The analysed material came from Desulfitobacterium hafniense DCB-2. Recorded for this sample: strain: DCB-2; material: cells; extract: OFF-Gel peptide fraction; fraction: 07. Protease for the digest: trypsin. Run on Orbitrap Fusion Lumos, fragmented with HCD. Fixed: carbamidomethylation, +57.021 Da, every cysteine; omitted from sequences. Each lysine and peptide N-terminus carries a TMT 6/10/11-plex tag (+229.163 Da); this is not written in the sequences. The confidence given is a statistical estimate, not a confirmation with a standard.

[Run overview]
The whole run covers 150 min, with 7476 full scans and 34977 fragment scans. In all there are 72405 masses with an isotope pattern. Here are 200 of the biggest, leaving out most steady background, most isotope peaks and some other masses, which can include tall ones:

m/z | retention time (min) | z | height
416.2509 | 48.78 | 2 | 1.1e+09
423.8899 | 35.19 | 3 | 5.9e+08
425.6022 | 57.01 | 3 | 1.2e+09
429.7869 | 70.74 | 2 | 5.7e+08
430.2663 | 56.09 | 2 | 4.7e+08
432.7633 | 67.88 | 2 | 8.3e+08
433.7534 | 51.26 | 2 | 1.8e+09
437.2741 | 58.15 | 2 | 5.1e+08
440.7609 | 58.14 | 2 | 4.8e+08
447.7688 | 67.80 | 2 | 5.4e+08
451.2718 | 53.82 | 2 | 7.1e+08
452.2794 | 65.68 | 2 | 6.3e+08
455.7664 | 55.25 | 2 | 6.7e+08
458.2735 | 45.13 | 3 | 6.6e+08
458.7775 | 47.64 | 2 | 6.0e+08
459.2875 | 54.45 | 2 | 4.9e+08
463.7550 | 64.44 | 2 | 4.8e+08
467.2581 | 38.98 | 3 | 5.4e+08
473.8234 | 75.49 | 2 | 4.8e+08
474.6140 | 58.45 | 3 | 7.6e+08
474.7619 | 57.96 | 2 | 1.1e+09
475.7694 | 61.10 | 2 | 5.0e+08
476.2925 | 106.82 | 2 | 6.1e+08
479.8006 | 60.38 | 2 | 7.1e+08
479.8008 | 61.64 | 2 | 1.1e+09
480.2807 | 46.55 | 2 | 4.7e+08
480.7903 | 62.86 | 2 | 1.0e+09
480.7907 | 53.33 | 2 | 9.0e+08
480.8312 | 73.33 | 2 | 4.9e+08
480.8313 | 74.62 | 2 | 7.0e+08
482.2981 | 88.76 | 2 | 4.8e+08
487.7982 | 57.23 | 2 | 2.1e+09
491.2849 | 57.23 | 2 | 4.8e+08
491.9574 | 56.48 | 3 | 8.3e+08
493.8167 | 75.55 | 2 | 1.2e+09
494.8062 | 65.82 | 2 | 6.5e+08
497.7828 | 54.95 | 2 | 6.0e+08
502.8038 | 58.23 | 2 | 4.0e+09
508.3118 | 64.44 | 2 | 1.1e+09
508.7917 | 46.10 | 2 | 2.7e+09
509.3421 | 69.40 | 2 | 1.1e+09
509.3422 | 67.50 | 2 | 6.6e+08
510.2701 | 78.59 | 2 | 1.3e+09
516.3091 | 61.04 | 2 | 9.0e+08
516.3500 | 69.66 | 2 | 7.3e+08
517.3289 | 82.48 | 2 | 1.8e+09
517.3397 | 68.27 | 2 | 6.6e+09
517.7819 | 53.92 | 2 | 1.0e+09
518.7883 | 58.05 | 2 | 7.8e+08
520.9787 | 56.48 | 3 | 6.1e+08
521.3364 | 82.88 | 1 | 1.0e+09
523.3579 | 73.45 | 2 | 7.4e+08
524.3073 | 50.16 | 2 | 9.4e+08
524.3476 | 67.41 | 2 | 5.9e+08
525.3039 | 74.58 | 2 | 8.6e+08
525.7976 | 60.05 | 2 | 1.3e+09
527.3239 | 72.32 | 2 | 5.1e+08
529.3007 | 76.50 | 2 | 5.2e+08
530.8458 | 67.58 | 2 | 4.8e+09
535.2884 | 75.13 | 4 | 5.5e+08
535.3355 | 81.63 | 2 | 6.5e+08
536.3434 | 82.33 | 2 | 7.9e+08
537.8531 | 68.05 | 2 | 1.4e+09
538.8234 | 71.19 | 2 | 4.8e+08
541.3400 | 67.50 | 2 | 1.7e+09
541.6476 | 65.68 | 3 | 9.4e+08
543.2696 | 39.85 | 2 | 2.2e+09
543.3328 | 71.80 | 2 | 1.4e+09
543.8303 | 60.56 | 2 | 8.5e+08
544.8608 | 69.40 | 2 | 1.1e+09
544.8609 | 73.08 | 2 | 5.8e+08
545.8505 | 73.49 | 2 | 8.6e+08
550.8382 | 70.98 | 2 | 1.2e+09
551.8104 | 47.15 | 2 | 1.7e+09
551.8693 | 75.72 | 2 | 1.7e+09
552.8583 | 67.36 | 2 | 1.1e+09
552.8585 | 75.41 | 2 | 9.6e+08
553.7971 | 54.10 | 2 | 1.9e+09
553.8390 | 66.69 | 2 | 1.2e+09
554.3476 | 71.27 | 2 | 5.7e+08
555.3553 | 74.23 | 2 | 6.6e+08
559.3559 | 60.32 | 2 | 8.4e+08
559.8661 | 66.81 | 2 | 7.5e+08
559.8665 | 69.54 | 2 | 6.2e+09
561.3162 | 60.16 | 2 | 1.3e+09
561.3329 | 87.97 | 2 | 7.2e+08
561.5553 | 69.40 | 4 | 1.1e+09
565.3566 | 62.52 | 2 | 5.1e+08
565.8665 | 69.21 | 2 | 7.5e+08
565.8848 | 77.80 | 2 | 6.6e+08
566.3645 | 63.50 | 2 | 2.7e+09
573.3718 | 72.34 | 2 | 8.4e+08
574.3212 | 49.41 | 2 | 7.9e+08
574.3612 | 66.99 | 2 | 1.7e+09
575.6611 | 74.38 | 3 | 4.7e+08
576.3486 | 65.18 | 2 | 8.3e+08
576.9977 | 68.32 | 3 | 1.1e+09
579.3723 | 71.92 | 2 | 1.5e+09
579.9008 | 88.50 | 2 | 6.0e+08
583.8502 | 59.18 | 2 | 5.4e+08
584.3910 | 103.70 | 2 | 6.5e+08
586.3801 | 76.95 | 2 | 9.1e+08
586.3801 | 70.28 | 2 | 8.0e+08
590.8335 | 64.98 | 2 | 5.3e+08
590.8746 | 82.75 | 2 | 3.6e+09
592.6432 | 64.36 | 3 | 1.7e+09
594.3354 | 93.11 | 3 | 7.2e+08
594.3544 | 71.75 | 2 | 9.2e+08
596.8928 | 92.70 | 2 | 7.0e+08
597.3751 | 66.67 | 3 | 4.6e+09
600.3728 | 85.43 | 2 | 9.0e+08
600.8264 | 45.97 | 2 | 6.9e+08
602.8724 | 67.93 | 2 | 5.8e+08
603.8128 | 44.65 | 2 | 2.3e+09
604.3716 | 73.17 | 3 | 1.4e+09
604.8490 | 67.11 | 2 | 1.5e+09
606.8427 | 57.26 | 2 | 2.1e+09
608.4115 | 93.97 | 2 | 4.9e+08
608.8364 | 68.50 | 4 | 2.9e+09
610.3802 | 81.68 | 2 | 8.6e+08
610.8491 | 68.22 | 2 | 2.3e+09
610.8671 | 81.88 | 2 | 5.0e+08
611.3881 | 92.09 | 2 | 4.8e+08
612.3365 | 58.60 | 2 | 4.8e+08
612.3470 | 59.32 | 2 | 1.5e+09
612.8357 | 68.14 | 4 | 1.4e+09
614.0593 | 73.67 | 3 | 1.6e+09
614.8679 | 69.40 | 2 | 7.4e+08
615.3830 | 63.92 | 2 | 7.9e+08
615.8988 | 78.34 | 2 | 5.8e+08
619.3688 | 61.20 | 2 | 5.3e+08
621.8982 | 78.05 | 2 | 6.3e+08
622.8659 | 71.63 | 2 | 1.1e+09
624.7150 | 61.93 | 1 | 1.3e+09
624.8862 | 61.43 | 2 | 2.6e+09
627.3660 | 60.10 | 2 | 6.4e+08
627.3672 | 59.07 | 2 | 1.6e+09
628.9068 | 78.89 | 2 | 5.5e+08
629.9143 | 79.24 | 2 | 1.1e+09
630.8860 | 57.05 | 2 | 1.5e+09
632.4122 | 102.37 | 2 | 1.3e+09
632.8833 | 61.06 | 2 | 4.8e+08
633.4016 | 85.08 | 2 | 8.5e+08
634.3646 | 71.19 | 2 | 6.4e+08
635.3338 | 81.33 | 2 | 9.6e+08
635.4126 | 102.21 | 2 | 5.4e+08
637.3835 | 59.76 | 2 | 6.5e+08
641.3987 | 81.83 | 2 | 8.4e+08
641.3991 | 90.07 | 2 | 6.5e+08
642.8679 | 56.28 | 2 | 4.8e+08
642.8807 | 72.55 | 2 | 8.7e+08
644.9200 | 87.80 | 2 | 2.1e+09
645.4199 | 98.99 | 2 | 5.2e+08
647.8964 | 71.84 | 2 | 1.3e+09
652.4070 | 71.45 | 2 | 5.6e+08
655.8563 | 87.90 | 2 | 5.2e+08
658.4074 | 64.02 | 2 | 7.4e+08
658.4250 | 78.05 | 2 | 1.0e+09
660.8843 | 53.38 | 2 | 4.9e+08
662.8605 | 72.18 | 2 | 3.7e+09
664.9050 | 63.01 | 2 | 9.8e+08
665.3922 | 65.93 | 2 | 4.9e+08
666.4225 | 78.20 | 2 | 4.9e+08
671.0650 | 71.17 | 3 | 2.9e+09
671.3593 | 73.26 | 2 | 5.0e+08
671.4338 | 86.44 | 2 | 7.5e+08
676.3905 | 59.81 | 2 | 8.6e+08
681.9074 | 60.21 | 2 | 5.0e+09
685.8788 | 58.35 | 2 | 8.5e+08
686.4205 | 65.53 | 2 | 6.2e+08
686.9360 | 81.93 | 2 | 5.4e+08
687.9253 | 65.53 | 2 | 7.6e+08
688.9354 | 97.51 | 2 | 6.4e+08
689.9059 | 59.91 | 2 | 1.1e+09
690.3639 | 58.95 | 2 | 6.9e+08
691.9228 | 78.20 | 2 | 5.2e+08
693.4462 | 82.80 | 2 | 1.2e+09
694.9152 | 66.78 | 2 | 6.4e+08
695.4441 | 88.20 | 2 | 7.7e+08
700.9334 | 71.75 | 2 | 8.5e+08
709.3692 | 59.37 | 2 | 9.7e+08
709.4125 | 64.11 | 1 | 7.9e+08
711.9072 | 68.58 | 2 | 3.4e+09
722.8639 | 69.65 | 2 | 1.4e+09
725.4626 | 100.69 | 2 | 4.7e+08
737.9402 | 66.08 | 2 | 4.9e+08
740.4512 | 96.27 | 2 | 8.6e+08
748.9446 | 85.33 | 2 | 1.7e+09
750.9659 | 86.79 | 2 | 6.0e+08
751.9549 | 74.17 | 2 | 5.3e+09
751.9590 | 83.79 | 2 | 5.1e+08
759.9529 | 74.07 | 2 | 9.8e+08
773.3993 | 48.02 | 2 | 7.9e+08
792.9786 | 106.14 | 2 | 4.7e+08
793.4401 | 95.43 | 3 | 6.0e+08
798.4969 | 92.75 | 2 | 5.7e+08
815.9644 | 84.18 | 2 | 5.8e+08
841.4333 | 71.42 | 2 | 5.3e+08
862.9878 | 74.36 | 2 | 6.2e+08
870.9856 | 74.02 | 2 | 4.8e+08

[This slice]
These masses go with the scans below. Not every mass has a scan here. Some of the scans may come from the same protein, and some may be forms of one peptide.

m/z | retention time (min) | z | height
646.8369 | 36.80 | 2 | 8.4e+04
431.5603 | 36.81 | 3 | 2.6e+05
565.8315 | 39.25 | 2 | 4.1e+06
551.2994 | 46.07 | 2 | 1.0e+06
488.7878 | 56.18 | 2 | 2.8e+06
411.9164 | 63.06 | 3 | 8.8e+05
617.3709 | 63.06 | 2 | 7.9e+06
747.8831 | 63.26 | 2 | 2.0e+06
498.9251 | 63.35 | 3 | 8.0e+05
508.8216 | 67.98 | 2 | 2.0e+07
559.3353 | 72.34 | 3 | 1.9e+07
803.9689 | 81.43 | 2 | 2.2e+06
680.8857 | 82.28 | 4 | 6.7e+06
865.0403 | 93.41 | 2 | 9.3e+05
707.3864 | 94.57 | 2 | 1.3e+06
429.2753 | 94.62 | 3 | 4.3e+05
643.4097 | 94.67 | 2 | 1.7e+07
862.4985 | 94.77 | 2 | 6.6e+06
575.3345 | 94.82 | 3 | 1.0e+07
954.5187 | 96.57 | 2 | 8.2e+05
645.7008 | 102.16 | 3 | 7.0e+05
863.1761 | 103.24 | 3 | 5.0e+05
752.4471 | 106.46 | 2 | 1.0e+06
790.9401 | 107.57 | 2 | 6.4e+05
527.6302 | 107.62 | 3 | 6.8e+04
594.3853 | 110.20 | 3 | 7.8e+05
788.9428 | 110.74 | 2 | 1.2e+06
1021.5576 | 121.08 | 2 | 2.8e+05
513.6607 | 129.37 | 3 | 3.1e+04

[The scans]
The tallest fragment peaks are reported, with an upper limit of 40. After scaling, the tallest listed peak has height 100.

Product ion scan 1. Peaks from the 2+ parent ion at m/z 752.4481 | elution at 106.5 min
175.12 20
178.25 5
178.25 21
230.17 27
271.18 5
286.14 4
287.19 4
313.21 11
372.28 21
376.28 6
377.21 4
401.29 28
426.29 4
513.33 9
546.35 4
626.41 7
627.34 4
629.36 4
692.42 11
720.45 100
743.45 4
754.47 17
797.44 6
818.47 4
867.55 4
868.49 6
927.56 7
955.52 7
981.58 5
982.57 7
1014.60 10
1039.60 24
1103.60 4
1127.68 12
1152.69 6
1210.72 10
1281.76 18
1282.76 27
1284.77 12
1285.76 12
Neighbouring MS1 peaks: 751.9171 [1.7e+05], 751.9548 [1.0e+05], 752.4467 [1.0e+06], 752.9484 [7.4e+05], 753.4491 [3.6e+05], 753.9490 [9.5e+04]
ID: M[Oxidation]ISLQIGDIIR
Certainty: confident
Source protein: DUF951 domain-containing protein (Dhaf_4938, B8G0J6)
Fragment annotation: y1 = 175.12; cleaved tag = 230.17; y2-NH3 = 271.18; IGD internal = 286.14; b1 = 377.21; y3 = 401.29; b2-CH4SO = 426.29; b3-CH4SO = 513.33; b4-CH4SO = 626.41; prec-CH4SO²⁺ = 720.45; b5-CH4SO = 754.47; b5 = 818.47; b6-CH4SO = 867.55; y8 = 927.56; y9 = 1014.60; b8-CH4SO = 1039.60; b8 = 1103.60; y10 = 1127.68; b9-CH4SO = 1152.69

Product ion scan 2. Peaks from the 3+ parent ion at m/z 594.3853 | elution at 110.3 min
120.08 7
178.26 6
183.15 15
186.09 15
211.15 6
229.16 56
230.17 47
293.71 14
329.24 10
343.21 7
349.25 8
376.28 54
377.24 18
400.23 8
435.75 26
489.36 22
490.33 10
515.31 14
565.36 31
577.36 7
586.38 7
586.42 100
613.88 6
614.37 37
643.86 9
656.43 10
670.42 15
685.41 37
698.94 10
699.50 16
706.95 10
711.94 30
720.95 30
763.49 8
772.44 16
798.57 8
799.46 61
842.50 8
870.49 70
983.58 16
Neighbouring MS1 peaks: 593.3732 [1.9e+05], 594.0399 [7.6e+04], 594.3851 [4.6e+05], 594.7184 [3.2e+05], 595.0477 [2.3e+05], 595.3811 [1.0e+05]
ID: VEGVANAIVLPIK
Certainty: confident
Source protein: D-alanine--D-alanyl carrier protein ligase (dltA, B8FZF0)
Fragment annotation: LP-CO internal = 183.15; AN internal = 186.09; LP internal = 211.15; cleaved tag = 230.17; y3²⁺ = 293.71; b1 = 329.24; y1 = 376.28; y2 = 489.36; b3 = 515.31; a4 = 586.38; y3 = 586.42; b4 = 614.37; b5 = 685.41; y4 = 699.50; y5 = 798.57; b6 = 799.46; a7 = 842.50; b7 = 870.49; b8 = 983.58

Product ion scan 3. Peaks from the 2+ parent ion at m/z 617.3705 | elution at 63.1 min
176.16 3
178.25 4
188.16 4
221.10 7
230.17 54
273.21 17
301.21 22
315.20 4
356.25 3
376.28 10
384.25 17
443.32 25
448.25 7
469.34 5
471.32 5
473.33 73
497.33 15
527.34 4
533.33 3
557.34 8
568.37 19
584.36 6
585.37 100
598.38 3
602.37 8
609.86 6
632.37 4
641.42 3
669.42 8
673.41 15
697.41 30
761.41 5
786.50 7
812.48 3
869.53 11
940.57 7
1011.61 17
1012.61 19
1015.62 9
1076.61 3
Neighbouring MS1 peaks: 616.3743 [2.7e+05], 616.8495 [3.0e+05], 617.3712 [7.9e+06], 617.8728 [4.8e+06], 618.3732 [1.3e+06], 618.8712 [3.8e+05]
ID: AM[Oxidation]IAEPK
Certainty: confident
Source protein: D-alanine--D-alanyl carrier protein ligase (dltA, B8FZF0)
Fragment annotation: cleaved tag = 230.17; a1 = 273.21; b1 = 301.21; y1 = 376.28; b2-CH4SO = 384.25; b2 = 448.25; y2 = 473.33; b3-CH4SO = 497.33; a3 = 533.33; b4-CH4SO = 568.37; y3-H2O = 584.36; prec-CH4SO²⁺ = 585.37; y3 = 602.37; b4 = 632.37; y4 = 673.41; b5-CH4SO = 697.41; b5 = 761.41; y5 = 786.50; y6-CH4SO = 869.53

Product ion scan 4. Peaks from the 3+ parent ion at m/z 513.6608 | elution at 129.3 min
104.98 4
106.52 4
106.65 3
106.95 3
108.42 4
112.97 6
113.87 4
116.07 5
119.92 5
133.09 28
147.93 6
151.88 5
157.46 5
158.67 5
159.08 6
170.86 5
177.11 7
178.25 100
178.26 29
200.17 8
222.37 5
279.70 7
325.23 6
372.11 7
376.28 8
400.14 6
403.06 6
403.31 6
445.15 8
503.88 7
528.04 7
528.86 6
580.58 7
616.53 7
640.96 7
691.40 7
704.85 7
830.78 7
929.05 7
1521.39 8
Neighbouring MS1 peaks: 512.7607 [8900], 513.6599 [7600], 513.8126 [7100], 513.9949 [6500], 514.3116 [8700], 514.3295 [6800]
ID: no peptide assigned

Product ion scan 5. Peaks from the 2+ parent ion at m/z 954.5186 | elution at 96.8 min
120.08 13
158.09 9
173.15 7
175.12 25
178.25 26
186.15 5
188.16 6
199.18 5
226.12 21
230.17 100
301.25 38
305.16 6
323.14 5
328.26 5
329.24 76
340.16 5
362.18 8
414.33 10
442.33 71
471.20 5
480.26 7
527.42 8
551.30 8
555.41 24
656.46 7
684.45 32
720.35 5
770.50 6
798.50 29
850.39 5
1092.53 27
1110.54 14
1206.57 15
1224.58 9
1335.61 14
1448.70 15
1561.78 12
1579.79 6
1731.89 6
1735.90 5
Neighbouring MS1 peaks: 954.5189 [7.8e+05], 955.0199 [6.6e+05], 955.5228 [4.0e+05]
ID: VLIENP[Oxidation]QFGNATGFR
Certainty: likely
Source protein: Uncharacterized protein (Dhaf_3280, B8G2E8), if the peptide is right
Fragment annotation: imm F = 120.08; y1-NH3 = 158.09; y1 = 175.12; cleaved tag = 230.17; a1 = 301.25; y2-NH3 = 305.16; b1 = 329.24; y3-NH3 = 362.18; a2 = 414.33; b2 = 442.33; y4 = 480.26; a3 = 527.42; y5 = 551.30; b3 = 555.41; a4 = 656.46; b4 = 684.45; a5 = 770.50; b5 = 798.50; y10-H2O = 1092.53; y10 = 1110.54; y11-H2O = 1206.57; y11 = 1224.58; y12-H2O = 1335.61; y13-H2O = 1448.70; y14-H2O = 1561.78; y14 = 1579.79

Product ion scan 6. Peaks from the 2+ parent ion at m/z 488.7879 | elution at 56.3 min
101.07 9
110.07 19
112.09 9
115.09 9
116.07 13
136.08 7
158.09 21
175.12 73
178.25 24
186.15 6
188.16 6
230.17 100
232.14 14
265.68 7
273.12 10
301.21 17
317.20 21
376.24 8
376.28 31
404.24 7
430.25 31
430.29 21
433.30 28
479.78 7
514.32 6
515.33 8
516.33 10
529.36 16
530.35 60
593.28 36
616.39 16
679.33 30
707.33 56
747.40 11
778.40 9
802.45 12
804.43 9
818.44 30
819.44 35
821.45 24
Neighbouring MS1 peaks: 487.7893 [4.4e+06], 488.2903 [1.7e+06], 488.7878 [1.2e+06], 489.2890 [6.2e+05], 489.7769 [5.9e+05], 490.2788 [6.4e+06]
ID: SLVSADR
Certainty: confident
Source protein: GCN5-related N-acetyltransferase (Dhaf_0974, B8FYE7)
Fragment annotation: imm R-NH3 = 112.09; y1-NH3 = 158.09; y1 = 175.12; cleaved tag = 230.17; y2-NH3 = 273.12; b1 = 317.20; b2 = 430.29; prec-H2O²⁺ = 479.78; b3 = 529.36; b4 = 616.39; b6 = 802.45

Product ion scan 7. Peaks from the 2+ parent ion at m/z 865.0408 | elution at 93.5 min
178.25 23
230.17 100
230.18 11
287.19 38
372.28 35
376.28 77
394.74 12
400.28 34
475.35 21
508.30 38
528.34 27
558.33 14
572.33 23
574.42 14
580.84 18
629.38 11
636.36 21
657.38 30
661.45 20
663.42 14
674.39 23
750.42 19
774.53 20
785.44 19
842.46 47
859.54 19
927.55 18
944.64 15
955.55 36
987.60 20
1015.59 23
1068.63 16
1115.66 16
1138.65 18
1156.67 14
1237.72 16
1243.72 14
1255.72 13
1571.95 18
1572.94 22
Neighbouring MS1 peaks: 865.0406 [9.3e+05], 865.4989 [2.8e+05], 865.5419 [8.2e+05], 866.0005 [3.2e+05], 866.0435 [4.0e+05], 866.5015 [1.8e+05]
ID: GIQEQGIISVVK
Certainty: confident
Source protein: Glycoside hydrolase family 3 domain protein (Dhaf_1089, B8FZS5)
Fragment annotation: cleaved tag = 230.17; b1 = 287.19; a2 = 372.28; y1 = 376.28; b2 = 400.28; y2 = 475.35; b3 = 528.34; y3 = 574.42; a4 = 629.38; b4 = 657.38; y4 = 661.45; y5 = 774.53; b5 = 785.44; b6 = 842.46; a7 = 927.55; y7 = 944.64; b7 = 955.55; b8 = 1068.63

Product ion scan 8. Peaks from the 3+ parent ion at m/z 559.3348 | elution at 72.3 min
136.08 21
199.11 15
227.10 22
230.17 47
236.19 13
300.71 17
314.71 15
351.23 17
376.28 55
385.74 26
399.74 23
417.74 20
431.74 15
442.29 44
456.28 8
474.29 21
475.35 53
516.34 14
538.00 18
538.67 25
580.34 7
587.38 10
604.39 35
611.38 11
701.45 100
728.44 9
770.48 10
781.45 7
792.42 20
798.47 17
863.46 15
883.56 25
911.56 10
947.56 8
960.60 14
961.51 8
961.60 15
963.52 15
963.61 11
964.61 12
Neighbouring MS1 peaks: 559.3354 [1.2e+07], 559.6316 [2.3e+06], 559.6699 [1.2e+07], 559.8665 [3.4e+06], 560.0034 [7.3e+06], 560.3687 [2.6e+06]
ID: RIEM[Oxidation]SIPEVK
Certainty: confident
Source protein: CheC, inhibitor of MCP methylation (Dhaf_4130, B8FTP7)
Fragment annotation: cleaved tag = 230.17; b3²⁺ = 314.71; y4²⁺ = 351.23; y1 = 376.28; b5²⁺ = 431.74; y2 = 475.35; prec-CH4SO³⁺ = 538.00; y3 = 604.39; b3-NH3 = 611.38; y4 = 701.45; b5-CH4SO = 798.47; b6-CH4SO = 911.56

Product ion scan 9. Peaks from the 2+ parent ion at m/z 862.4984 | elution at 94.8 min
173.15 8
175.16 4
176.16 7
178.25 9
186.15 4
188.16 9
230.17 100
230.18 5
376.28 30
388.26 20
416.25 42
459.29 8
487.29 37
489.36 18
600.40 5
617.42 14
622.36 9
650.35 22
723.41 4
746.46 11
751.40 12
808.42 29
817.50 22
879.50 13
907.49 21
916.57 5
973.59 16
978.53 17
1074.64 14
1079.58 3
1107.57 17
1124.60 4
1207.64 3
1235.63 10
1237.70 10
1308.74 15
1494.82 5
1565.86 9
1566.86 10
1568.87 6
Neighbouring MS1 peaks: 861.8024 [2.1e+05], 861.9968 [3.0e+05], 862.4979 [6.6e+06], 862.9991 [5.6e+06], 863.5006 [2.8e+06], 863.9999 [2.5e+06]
ID: WAYTGVAEQLK
Certainty: confident
Source protein: Uncharacterized protein (Dhaf_3280, B8G2E8)
Fragment annotation: cleaved tag = 230.17; y1 = 376.28; a1 = 388.26; b1 = 416.25; a2 = 459.29; b2 = 487.29; y2 = 489.36; y3-NH3 = 600.40; y3 = 617.42; a3 = 622.36; b3 = 650.35; a4 = 723.41; y4 = 746.46; b4 = 751.40; b5 = 808.42; y5 = 817.50; a6 = 879.50; b6 = 907.49; y6 = 916.57; y7 = 973.59; b7 = 978.53; y8 = 1074.64; a8 = 1079.58; b8 = 1107.57; a9 = 1207.64; b9 = 1235.63; y9 = 1237.70; y10 = 1308.74

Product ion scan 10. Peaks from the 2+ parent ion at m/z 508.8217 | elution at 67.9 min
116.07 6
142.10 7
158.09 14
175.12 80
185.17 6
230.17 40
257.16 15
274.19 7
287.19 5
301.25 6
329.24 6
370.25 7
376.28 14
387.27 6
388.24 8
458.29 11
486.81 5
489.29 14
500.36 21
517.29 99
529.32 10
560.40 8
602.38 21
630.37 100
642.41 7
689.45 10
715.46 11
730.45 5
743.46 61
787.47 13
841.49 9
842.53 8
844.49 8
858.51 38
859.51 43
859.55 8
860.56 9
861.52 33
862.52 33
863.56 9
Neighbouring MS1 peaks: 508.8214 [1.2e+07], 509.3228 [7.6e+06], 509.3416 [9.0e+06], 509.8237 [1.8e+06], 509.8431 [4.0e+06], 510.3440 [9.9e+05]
ID: GTEILVR
Certainty: confident
Source protein: Diguanylate cyclase (Dhaf_3290, B8G2F8)
Fragment annotation: y1-NH3 = 158.09; y1 = 175.12; cleaved tag = 230.17; y2-NH3 = 257.16; y2 = 274.19; b1 = 287.19; y3-NH3 = 370.25; y3 = 387.27; b2 = 388.24; a3 = 489.29; y4 = 500.36; b3 = 517.29; a4 = 602.38; b4 = 630.37; a5 = 715.46; y6 = 730.45; b5 = 743.46; b6 = 842.53

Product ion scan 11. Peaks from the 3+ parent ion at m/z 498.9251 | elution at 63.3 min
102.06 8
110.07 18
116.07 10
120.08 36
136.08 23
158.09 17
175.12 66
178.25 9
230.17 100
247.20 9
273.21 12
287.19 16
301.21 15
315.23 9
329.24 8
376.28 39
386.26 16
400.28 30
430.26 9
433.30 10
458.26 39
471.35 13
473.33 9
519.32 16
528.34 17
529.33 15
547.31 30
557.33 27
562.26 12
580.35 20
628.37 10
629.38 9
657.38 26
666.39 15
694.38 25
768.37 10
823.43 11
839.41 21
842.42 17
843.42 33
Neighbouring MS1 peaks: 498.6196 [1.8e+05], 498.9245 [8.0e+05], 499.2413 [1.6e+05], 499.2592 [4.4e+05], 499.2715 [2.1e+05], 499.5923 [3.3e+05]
ID: GGNVAASFGTNDR
Certainty: confident
Source protein: histidine kinase (Dhaf_3738, B8FRJ4)
Fragment annotation: imm F = 120.08; y1-NH3 = 158.09; y1 = 175.12; cleaved tag = 230.17; b1 = 287.19; a3 = 430.26; b3 = 458.26; a4 = 529.33; b4 = 557.33; y5 = 562.26; b5 = 628.37

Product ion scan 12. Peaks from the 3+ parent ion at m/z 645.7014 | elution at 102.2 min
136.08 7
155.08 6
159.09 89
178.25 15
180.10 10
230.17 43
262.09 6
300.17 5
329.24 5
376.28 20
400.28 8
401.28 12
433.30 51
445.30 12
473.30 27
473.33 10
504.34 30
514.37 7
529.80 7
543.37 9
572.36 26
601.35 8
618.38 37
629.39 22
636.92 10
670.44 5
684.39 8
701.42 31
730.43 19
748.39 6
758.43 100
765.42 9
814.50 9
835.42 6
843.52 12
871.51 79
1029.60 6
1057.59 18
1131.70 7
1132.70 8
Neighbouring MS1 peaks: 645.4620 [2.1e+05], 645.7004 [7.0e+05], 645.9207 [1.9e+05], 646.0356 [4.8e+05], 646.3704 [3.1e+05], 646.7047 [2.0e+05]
ID: SGVVGELWLM[Oxidation]NAGK
Certainty: confident
Source protein: Diguanylate cyclase (Dhaf_3290, B8G2F8)
Fragment annotation: imm W = 159.09; cleaved tag = 230.17; M[Oxidation]N internal = 262.09; LW internal = 300.17; y1 = 376.28; y2 = 433.30; a3 = 445.30; b3 = 473.30; y3 = 504.34; b4 = 572.36; y4-NH3 = 601.35; y4 = 618.38; b5 = 629.39; y5-CH4SO = 701.42; a6 = 730.43; y5-NH3 = 748.39; b6 = 758.43; y5 = 765.42; y6-CH4SO = 814.50; a7 = 843.52; b7 = 871.51; a8 = 1029.60; b8 = 1057.59

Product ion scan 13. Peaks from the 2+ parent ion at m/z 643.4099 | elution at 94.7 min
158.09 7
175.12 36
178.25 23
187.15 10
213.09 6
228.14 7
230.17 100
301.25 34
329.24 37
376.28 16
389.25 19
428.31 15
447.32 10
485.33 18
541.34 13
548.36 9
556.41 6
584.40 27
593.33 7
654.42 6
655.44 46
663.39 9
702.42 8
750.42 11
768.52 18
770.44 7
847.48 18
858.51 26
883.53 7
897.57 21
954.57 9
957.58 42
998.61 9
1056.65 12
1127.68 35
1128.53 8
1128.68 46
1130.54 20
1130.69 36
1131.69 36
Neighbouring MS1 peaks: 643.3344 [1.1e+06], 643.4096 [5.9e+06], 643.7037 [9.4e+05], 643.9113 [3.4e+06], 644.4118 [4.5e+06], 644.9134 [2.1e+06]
ID: VVGVALETIR
Certainty: confident
Source protein: Diguanylate cyclase (Dhaf_3290, B8G2F8)
Fragment annotation: y1-NH3 = 158.09; y1 = 175.12; GVA internal = 228.14; cleaved tag = 230.17; a1 = 301.25; b1 = 329.24; y3 = 389.25; b2 = 428.31; b3 = 485.33; a4 = 556.41; b4 = 584.40; b5 = 655.44; y6 = 702.42; b6 = 768.52; y8 = 858.51; b7 = 897.57; y9 = 957.58; b8 = 998.61

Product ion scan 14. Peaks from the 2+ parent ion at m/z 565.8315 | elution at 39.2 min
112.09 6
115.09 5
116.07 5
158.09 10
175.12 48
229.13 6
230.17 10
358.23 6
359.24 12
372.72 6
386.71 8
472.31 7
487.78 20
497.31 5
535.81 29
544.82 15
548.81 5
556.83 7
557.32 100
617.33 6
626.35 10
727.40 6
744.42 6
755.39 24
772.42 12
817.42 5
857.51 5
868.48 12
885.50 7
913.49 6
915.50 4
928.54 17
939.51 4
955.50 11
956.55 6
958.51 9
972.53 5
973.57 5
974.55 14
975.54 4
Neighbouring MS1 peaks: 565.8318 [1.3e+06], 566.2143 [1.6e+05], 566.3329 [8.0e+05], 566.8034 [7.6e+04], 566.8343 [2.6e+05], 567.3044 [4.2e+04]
ID: QREELAR
Certainty: confident
Source protein: Diguanylate cyclase (Dhaf_3290, B8G2F8)
Fragment annotation: imm R-NH3 = 112.09; y1-NH3 = 158.09; y1 = 175.12; y2-NH3 = 229.13; cleaved tag = 230.17; b1 = 358.23; y3 = 359.24; b4²⁺ = 386.71; b2-NH3 = 497.31; prec-H2O²⁺ = 556.83; prec-NH3²⁺ = 557.32; y5 = 617.33; b3-NH3 = 626.35; a4 = 744.42; b4-NH3 = 755.39; b4 = 772.42; a5 = 857.51; b5-NH3 = 868.48; b5 = 885.50; a6 = 928.54; b6-NH3 = 939.51; b6 = 956.55

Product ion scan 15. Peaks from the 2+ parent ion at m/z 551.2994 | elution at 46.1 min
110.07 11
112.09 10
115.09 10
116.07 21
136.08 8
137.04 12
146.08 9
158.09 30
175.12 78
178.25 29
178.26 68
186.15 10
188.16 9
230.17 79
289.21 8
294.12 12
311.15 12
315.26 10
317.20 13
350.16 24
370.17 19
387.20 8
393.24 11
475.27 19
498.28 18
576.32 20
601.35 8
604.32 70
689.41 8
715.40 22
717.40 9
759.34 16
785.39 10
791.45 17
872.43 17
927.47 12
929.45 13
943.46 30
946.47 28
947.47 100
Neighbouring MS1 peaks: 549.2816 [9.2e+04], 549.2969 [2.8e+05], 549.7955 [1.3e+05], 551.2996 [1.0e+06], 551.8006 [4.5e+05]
ID: INGSNPDR
Certainty: probable
Source protein: Ig domain protein group 2 domain protein (Dhaf_0685, B8FVW3)
Fragment annotation: imm R-NH3 = 112.09; y1-NH3 = 158.09; y1 = 175.12; cleaved tag = 230.17; a1 = 315.26; y3-NH3 = 370.17; y3 = 387.20; b4 = 601.35; b5 = 715.40; y7 = 759.34; b7 = 927.47

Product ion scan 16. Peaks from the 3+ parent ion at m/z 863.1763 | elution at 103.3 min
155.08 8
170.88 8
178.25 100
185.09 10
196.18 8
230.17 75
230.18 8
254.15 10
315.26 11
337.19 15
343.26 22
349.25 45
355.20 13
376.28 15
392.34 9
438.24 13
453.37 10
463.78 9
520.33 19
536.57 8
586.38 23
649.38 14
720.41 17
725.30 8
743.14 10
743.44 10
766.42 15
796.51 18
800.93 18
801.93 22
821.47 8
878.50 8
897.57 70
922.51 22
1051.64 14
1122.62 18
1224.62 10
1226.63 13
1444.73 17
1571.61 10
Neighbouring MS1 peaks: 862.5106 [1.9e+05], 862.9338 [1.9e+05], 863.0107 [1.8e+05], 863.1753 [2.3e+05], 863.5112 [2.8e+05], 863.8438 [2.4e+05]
ID: GVVTPLTPGVTTITVTTAEGSK
Certainty: confident
Source protein: Ig domain protein group 2 domain protein (Dhaf_0685, B8FVW3)
Fragment annotation: cleaved tag = 230.17; PGV internal = 254.15; TPGV internal = 355.20; y1 = 376.28; y3 = 520.33; b4 = 586.38; y4 = 649.38; y5 = 720.41; b6 = 796.51; y6 = 821.47; b7 = 897.57; y7 = 922.51; b9 = 1051.64; y9 = 1122.62

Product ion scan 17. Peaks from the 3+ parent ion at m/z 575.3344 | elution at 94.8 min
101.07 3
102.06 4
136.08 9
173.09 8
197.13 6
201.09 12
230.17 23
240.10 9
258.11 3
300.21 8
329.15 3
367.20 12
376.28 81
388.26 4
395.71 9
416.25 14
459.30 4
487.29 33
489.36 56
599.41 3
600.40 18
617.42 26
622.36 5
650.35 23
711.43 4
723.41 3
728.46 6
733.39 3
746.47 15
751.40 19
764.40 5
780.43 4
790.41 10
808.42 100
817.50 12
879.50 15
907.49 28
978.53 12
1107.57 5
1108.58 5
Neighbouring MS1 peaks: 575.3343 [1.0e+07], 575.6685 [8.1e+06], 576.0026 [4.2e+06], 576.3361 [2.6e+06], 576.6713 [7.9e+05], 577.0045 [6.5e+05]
The same neutral mass as scan 9, at another charge and at about the same time. Recurring here: that scan's b6, b7, b8, y1, y2, y3, y4 and y5.
ID: WAYTGVAEQLK
Certainty: confident
Source protein: Uncharacterized protein (Dhaf_3280, B8G2E8)
Fragment annotation: imm Q = 101.07; imm E = 102.06; imm Y = 136.08; AE-CO internal = 173.09; AE internal = 201.09; cleaved tag = 230.17; EQ-H2O internal = 240.10; EQ internal = 258.11; AEQ internal = 329.15; y1 = 376.28; a1 = 388.26; b1 = 416.25; a2 = 459.30; b2 = 487.29; y2 = 489.36; y3-H2O = 599.41; y3-NH3 = 600.40; y3 = 617.42; a3 = 622.36; b3 = 650.35; a4 = 723.41; y4-H2O = 728.46; b4-H2O = 733.39; y4 = 746.47; b4 = 751.40; a5 = 780.43; b5-H2O = 790.41; b5 = 808.42; y5 = 817.50; a6 = 879.50; b6 = 907.49; b7 = 978.53; b8 = 1107.57; b8 isotope = 1108.58

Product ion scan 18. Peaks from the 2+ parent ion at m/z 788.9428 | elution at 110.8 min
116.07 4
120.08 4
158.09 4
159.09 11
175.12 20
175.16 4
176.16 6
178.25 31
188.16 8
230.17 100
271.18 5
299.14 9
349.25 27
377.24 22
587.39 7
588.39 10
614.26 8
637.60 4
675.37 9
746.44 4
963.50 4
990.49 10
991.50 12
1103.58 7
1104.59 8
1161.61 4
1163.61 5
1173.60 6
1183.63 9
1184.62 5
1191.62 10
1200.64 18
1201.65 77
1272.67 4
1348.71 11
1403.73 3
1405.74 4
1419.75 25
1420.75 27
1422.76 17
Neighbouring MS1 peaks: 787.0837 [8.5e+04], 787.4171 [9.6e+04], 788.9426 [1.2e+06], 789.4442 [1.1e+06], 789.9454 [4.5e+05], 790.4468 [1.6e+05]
ID: FPSNWELSVLR
Certainty: confident
Source protein: OmpA/MotB domain protein (Dhaf_4200, B8FTW5)
Fragment annotation: imm F = 120.08; y1-NH3 = 158.09; imm W = 159.09; y1 = 175.12; cleaved tag = 230.17; y2-NH3 = 271.18; PSN internal = 299.14; a1 = 349.25; b1 = 377.24; y5 = 587.39; PSNWE internal = 614.26; b4 = 675.37; b6 = 990.49; b6 isotope = 991.50; b7 = 1103.58; b7 isotope = 1104.59; y10 = 1200.64

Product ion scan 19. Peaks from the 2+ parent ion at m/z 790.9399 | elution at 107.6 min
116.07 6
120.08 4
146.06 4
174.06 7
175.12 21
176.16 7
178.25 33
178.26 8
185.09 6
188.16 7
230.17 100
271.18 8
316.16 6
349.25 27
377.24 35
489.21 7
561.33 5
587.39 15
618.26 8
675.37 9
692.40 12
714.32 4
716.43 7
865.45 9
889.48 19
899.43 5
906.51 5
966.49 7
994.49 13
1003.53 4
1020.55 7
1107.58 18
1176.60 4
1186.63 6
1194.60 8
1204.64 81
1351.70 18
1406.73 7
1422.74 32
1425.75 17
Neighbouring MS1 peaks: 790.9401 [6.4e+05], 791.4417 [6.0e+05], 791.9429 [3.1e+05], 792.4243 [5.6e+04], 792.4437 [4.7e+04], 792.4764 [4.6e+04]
Against scan 18, the neutral mass is about 3.99 Da heavier. Recurring here: that scan's b1, b4, y1 and y5. Shifted by that mass: that scan's b6 to 994.49, b7 to 1107.58, y10 to 1204.64.
ID: FPSNW[Trp->Kynurenin]ELSVLR
Certainty: probable
Source protein: OmpA/MotB domain protein (Dhaf_4200, B8FTW5)
Fragment annotation: imm F = 120.08; y1 = 175.12; PS internal = 185.09; cleaved tag = 230.17; y2-NH3 = 271.18; a1 = 349.25; b1 = 377.24; PSNW[Trp->Kynurenin] internal = 489.21; b3 = 561.33; y5 = 587.39; PSNW[Trp->Kynurenin]E internal = 618.26; b4 = 675.37; y6 = 716.43; b5 = 865.45; y7-NH3 = 889.48; y7 = 906.51; a6 = 966.49; b6 = 994.49; y8-NH3 = 1003.53; y8 = 1020.55; b7 = 1107.58; b8-H2O = 1176.60; y10-H2O = 1186.63; b8 = 1194.60; y10 = 1204.64

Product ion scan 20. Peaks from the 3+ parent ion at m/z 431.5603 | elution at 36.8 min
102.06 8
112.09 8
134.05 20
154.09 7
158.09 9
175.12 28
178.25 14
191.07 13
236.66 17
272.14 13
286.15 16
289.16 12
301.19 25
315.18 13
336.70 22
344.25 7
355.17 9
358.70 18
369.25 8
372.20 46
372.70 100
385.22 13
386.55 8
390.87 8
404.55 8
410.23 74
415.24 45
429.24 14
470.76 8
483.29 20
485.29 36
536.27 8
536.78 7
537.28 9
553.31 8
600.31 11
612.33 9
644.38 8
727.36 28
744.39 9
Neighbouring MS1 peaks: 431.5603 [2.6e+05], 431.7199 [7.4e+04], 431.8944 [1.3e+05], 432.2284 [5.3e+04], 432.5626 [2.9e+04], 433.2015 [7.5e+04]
ID: RNEDIM[Oxidation]NR
Certainty: confident
Source protein: Transcriptional regulator, CdaR (Dhaf_2339, B8FTD6)
Fragment annotation: imm E = 102.06; imm R-NH3 = 112.09; y1-NH3 = 158.09; y1 = 175.12; y2-NH3 = 272.14; y2 = 289.16; b3²⁺ = 315.18; y3-CH4SO = 372.20; b4²⁺ = 372.70; prec-CH4SO³⁺ = 410.23; b5²⁺ = 429.24; b2-NH3 = 483.29; y4-CH4SO = 485.29; y5-CH4SO = 600.31; b3-NH3 = 612.33; b4-NH3 = 727.36; b4 = 744.39

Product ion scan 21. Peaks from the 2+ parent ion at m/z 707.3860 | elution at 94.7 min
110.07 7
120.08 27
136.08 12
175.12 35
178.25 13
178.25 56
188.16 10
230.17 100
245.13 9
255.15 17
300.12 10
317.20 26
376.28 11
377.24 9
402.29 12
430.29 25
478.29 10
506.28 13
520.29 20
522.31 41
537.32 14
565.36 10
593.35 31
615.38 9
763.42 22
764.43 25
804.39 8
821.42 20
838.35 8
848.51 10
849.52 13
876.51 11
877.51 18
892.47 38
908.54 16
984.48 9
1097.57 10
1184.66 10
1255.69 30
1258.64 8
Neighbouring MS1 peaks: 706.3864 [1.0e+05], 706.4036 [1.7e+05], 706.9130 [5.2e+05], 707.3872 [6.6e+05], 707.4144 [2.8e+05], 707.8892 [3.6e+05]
ID: SLYPSDFLSR
Certainty: confident
Source protein: histidine kinase (Dhaf_3738, B8FRJ4)
Fragment annotation: imm F = 120.08; imm Y = 136.08; y1 = 175.12; cleaved tag = 230.17; y2-NH3 = 245.13; PSD internal = 300.12; b1 = 317.20; a2 = 402.29; b2 = 430.29; y4 = 522.31; a3 = 565.36; b3 = 593.35; y7-NH3 = 804.39; y7 = 821.42; b6 = 892.47; y8 = 984.48; y9 = 1097.57

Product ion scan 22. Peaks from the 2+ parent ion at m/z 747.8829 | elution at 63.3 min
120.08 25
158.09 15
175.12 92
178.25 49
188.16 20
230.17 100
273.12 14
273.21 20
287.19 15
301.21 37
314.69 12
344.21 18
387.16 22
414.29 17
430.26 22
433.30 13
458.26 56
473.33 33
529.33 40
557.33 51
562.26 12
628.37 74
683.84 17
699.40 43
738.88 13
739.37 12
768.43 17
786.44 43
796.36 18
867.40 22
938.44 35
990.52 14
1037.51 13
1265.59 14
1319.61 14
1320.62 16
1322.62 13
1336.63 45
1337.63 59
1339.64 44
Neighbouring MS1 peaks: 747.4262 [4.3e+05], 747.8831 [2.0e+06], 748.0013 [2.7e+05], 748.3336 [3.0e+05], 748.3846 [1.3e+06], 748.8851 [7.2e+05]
Same neutral mass as scan 11, in a different charge state and at about the same time. Shared peaks include that scan's b1, b3, b4, b5, y1 and y5.
ID: GGNVAASFGTNDR
Certainty: confident
Source protein: histidine kinase (Dhaf_3738, B8FRJ4)
Fragment annotation: imm F = 120.08; y1-NH3 = 158.09; y1 = 175.12; cleaved tag = 230.17; y2-NH3 = 273.12; b1 = 287.19; b2 = 344.21; y3-NH3 = 387.16; a3 = 430.26; b3 = 458.26; a4 = 529.33; b4 = 557.33; y5 = 562.26; b5 = 628.37; b6 = 699.40; prec-H2O²⁺ = 738.88; prec-NH3²⁺ = 739.37; b7-H2O = 768.43; b7 = 786.44; y7 = 796.36; y8 = 867.40; y9 = 938.44; b9 = 990.52; y10 = 1037.51

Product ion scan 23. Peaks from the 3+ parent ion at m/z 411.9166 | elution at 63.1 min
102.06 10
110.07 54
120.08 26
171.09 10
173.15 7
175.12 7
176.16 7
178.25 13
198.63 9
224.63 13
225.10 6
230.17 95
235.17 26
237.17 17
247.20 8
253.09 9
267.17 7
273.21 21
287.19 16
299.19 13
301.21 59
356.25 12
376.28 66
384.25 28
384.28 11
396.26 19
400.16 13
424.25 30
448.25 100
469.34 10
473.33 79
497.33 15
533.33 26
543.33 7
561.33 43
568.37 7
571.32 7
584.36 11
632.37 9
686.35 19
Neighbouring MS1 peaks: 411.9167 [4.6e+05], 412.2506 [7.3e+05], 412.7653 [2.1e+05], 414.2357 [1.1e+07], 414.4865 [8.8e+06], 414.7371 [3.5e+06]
The same neutral mass as scan 3, in a different charge state and at about the same time. The peaks in common include that scan's b1, b2, b4, y1 and y2.
ID: AM[Oxidation]IAEPK
Certainty: confident
Source protein: D-alanine--D-alanyl carrier protein ligase (dltA, B8FZF0)
Fragment annotation: imm E = 102.06; cleaved tag = 230.17; y2²⁺ = 237.17; a1 = 273.21; b1 = 301.21; y1 = 376.28; b2-CH4SO = 384.25; b2 = 448.25; y2 = 473.33; b3-CH4SO = 497.33; a3 = 533.33; b3 = 561.33; b4-CH4SO = 568.37; y3-H2O = 584.36; b4 = 632.37

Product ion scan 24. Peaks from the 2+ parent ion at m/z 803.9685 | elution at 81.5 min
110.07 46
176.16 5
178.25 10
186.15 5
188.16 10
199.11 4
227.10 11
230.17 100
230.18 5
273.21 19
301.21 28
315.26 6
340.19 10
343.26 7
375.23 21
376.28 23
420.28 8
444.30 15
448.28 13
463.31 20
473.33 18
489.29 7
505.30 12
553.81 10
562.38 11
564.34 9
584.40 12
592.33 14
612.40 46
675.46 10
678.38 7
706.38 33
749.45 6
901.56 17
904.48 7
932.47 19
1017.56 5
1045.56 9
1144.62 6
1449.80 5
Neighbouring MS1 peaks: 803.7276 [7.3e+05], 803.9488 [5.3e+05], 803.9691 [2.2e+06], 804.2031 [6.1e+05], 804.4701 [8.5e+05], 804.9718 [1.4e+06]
ID: AFGSNPELVSK
Certainty: confident
Source protein: Glycoside hydrolase family 3 domain protein (Dhaf_1089, B8FZS5)
Fragment annotation: cleaved tag = 230.17; a1 = 273.21; b1 = 301.21; PEL internal = 340.19; y1 = 376.28; a2 = 420.28; b2 = 448.28; y2 = 463.31; b3 = 505.30; y3 = 562.38; a4 = 564.34; b4 = 592.33; y4 = 675.46; a5 = 678.38; b5 = 706.38; y6 = 901.56; a7 = 904.48; b7 = 932.47; a8 = 1017.56; b8 = 1045.56; b9 = 1144.62

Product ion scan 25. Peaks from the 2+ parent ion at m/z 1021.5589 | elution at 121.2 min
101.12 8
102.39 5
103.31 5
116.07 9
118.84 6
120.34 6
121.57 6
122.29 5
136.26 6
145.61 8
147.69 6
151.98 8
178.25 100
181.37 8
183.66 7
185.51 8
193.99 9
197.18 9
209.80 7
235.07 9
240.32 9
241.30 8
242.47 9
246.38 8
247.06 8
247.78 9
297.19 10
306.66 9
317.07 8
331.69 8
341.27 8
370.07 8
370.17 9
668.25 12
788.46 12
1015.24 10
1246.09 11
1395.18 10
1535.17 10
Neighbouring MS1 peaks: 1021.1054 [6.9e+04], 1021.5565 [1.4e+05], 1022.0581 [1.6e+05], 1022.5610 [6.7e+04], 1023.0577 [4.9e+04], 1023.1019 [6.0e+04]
ID: unknown

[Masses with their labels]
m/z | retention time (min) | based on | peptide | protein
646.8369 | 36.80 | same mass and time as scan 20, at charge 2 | RNEDIM[Oxidation]NR | Transcriptional regulator, CdaR (B8FTD6)
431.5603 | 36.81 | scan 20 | RNEDIM[Oxidation]NR | Transcriptional regulator, CdaR (B8FTD6)
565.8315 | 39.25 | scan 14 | QREELAR | Diguanylate cyclase (B8G2F8)
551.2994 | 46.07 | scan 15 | INGSNPDR | Ig domain protein group 2 domain protein (B8FVW3)
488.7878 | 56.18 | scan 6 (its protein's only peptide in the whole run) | SLVSADR | GCN5-related N-acetyltransferase (B8FYE7) (rests on one peptide)
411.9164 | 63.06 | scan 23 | AM[Oxidation]IAEPK | dltA
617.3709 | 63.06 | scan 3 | AM[Oxidation]IAEPK | dltA
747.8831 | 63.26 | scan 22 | GGNVAASFGTNDR | histidine kinase (B8FRJ4)
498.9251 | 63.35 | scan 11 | GGNVAASFGTNDR | histidine kinase (B8FRJ4)
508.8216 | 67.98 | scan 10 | GTEILVR | Diguanylate cyclase (B8G2F8)
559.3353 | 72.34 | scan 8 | RIEM[Oxidation]SIPEVK | CheC, inhibitor of MCP methylation (B8FTP7)
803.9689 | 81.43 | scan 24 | AFGSNPELVSK | Glycoside hydrolase family 3 domain protein (B8FZS5)
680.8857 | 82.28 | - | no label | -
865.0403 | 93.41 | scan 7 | GIQEQGIISVVK | Glycoside hydrolase family 3 domain protein (B8FZS5)
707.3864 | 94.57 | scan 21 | SLYPSDFLSR | histidine kinase (B8FRJ4)
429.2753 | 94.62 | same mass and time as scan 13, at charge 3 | VVGVALETIR | Diguanylate cyclase (B8G2F8)
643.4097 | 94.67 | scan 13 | VVGVALETIR | Diguanylate cyclase (B8G2F8)
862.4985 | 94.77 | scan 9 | WAYTGVAEQLK | Uncharacterized protein (B8G2E8)
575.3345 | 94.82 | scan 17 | WAYTGVAEQLK | Uncharacterized protein (B8G2E8)
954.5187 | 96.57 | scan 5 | VLIENP[Oxidation]QFGNATGFR (uncertain) | Uncharacterized protein (B8G2E8), if the peptide is right
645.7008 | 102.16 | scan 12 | SGVVGELWLM[Oxidation]NAGK | Diguanylate cyclase (B8G2F8)
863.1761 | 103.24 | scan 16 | GVVTPLTPGVTTITVTTAEGSK | Ig domain protein group 2 domain protein (B8FVW3)
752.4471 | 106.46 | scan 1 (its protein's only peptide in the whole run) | M[Oxidation]ISLQIGDIIR | DUF951 domain-containing protein (B8G0J6) (rests on one peptide)
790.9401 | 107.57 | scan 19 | FPSNW[Trp->Kynurenin]ELSVLR | OmpA/MotB domain protein (B8FTW5)
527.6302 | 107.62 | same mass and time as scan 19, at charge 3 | FPSNW[Trp->Kynurenin]ELSVLR | OmpA/MotB domain protein (B8FTW5)
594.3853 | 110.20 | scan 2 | VEGVANAIVLPIK | dltA
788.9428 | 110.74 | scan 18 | FPSNWELSVLR | OmpA/MotB domain protein (B8FTW5)
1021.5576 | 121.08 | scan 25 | no label | -
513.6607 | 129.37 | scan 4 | no label | -

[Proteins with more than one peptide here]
- Scans 2, 3 and 23: 2 peptides of D-alanine--D-alanyl carrier protein ligase (dltA, B8FZF0). These scans cover residues 218-224 and 424-436 of its 506 residues.
- Scans 7 and 24: 2 peptides of Glycoside hydrolase family 3 domain protein (Dhaf_1089, B8FZS5). These scans cover residues 209-219 and 227-238 of its 426 residues.
- Scans 10, 12, 13 and 14: 4 peptides of Diguanylate cyclase (Dhaf_3290, B8G2F8). These scans cover residues 169-175, 271-284 and 300-316 of its 473 residues.
- Scans 11, 21 and 22: 2 peptides of histidine kinase (Dhaf_3738, B8FRJ4). These scans cover residues 98-110 and 126-135 of its 601 residues.
- Scans 15 and 16: 2 peptides of Ig domain protein group 2 domain protein (Dhaf_0685, B8FVW3). These scans cover residues 191-212 and 265-272 of its 437 residues.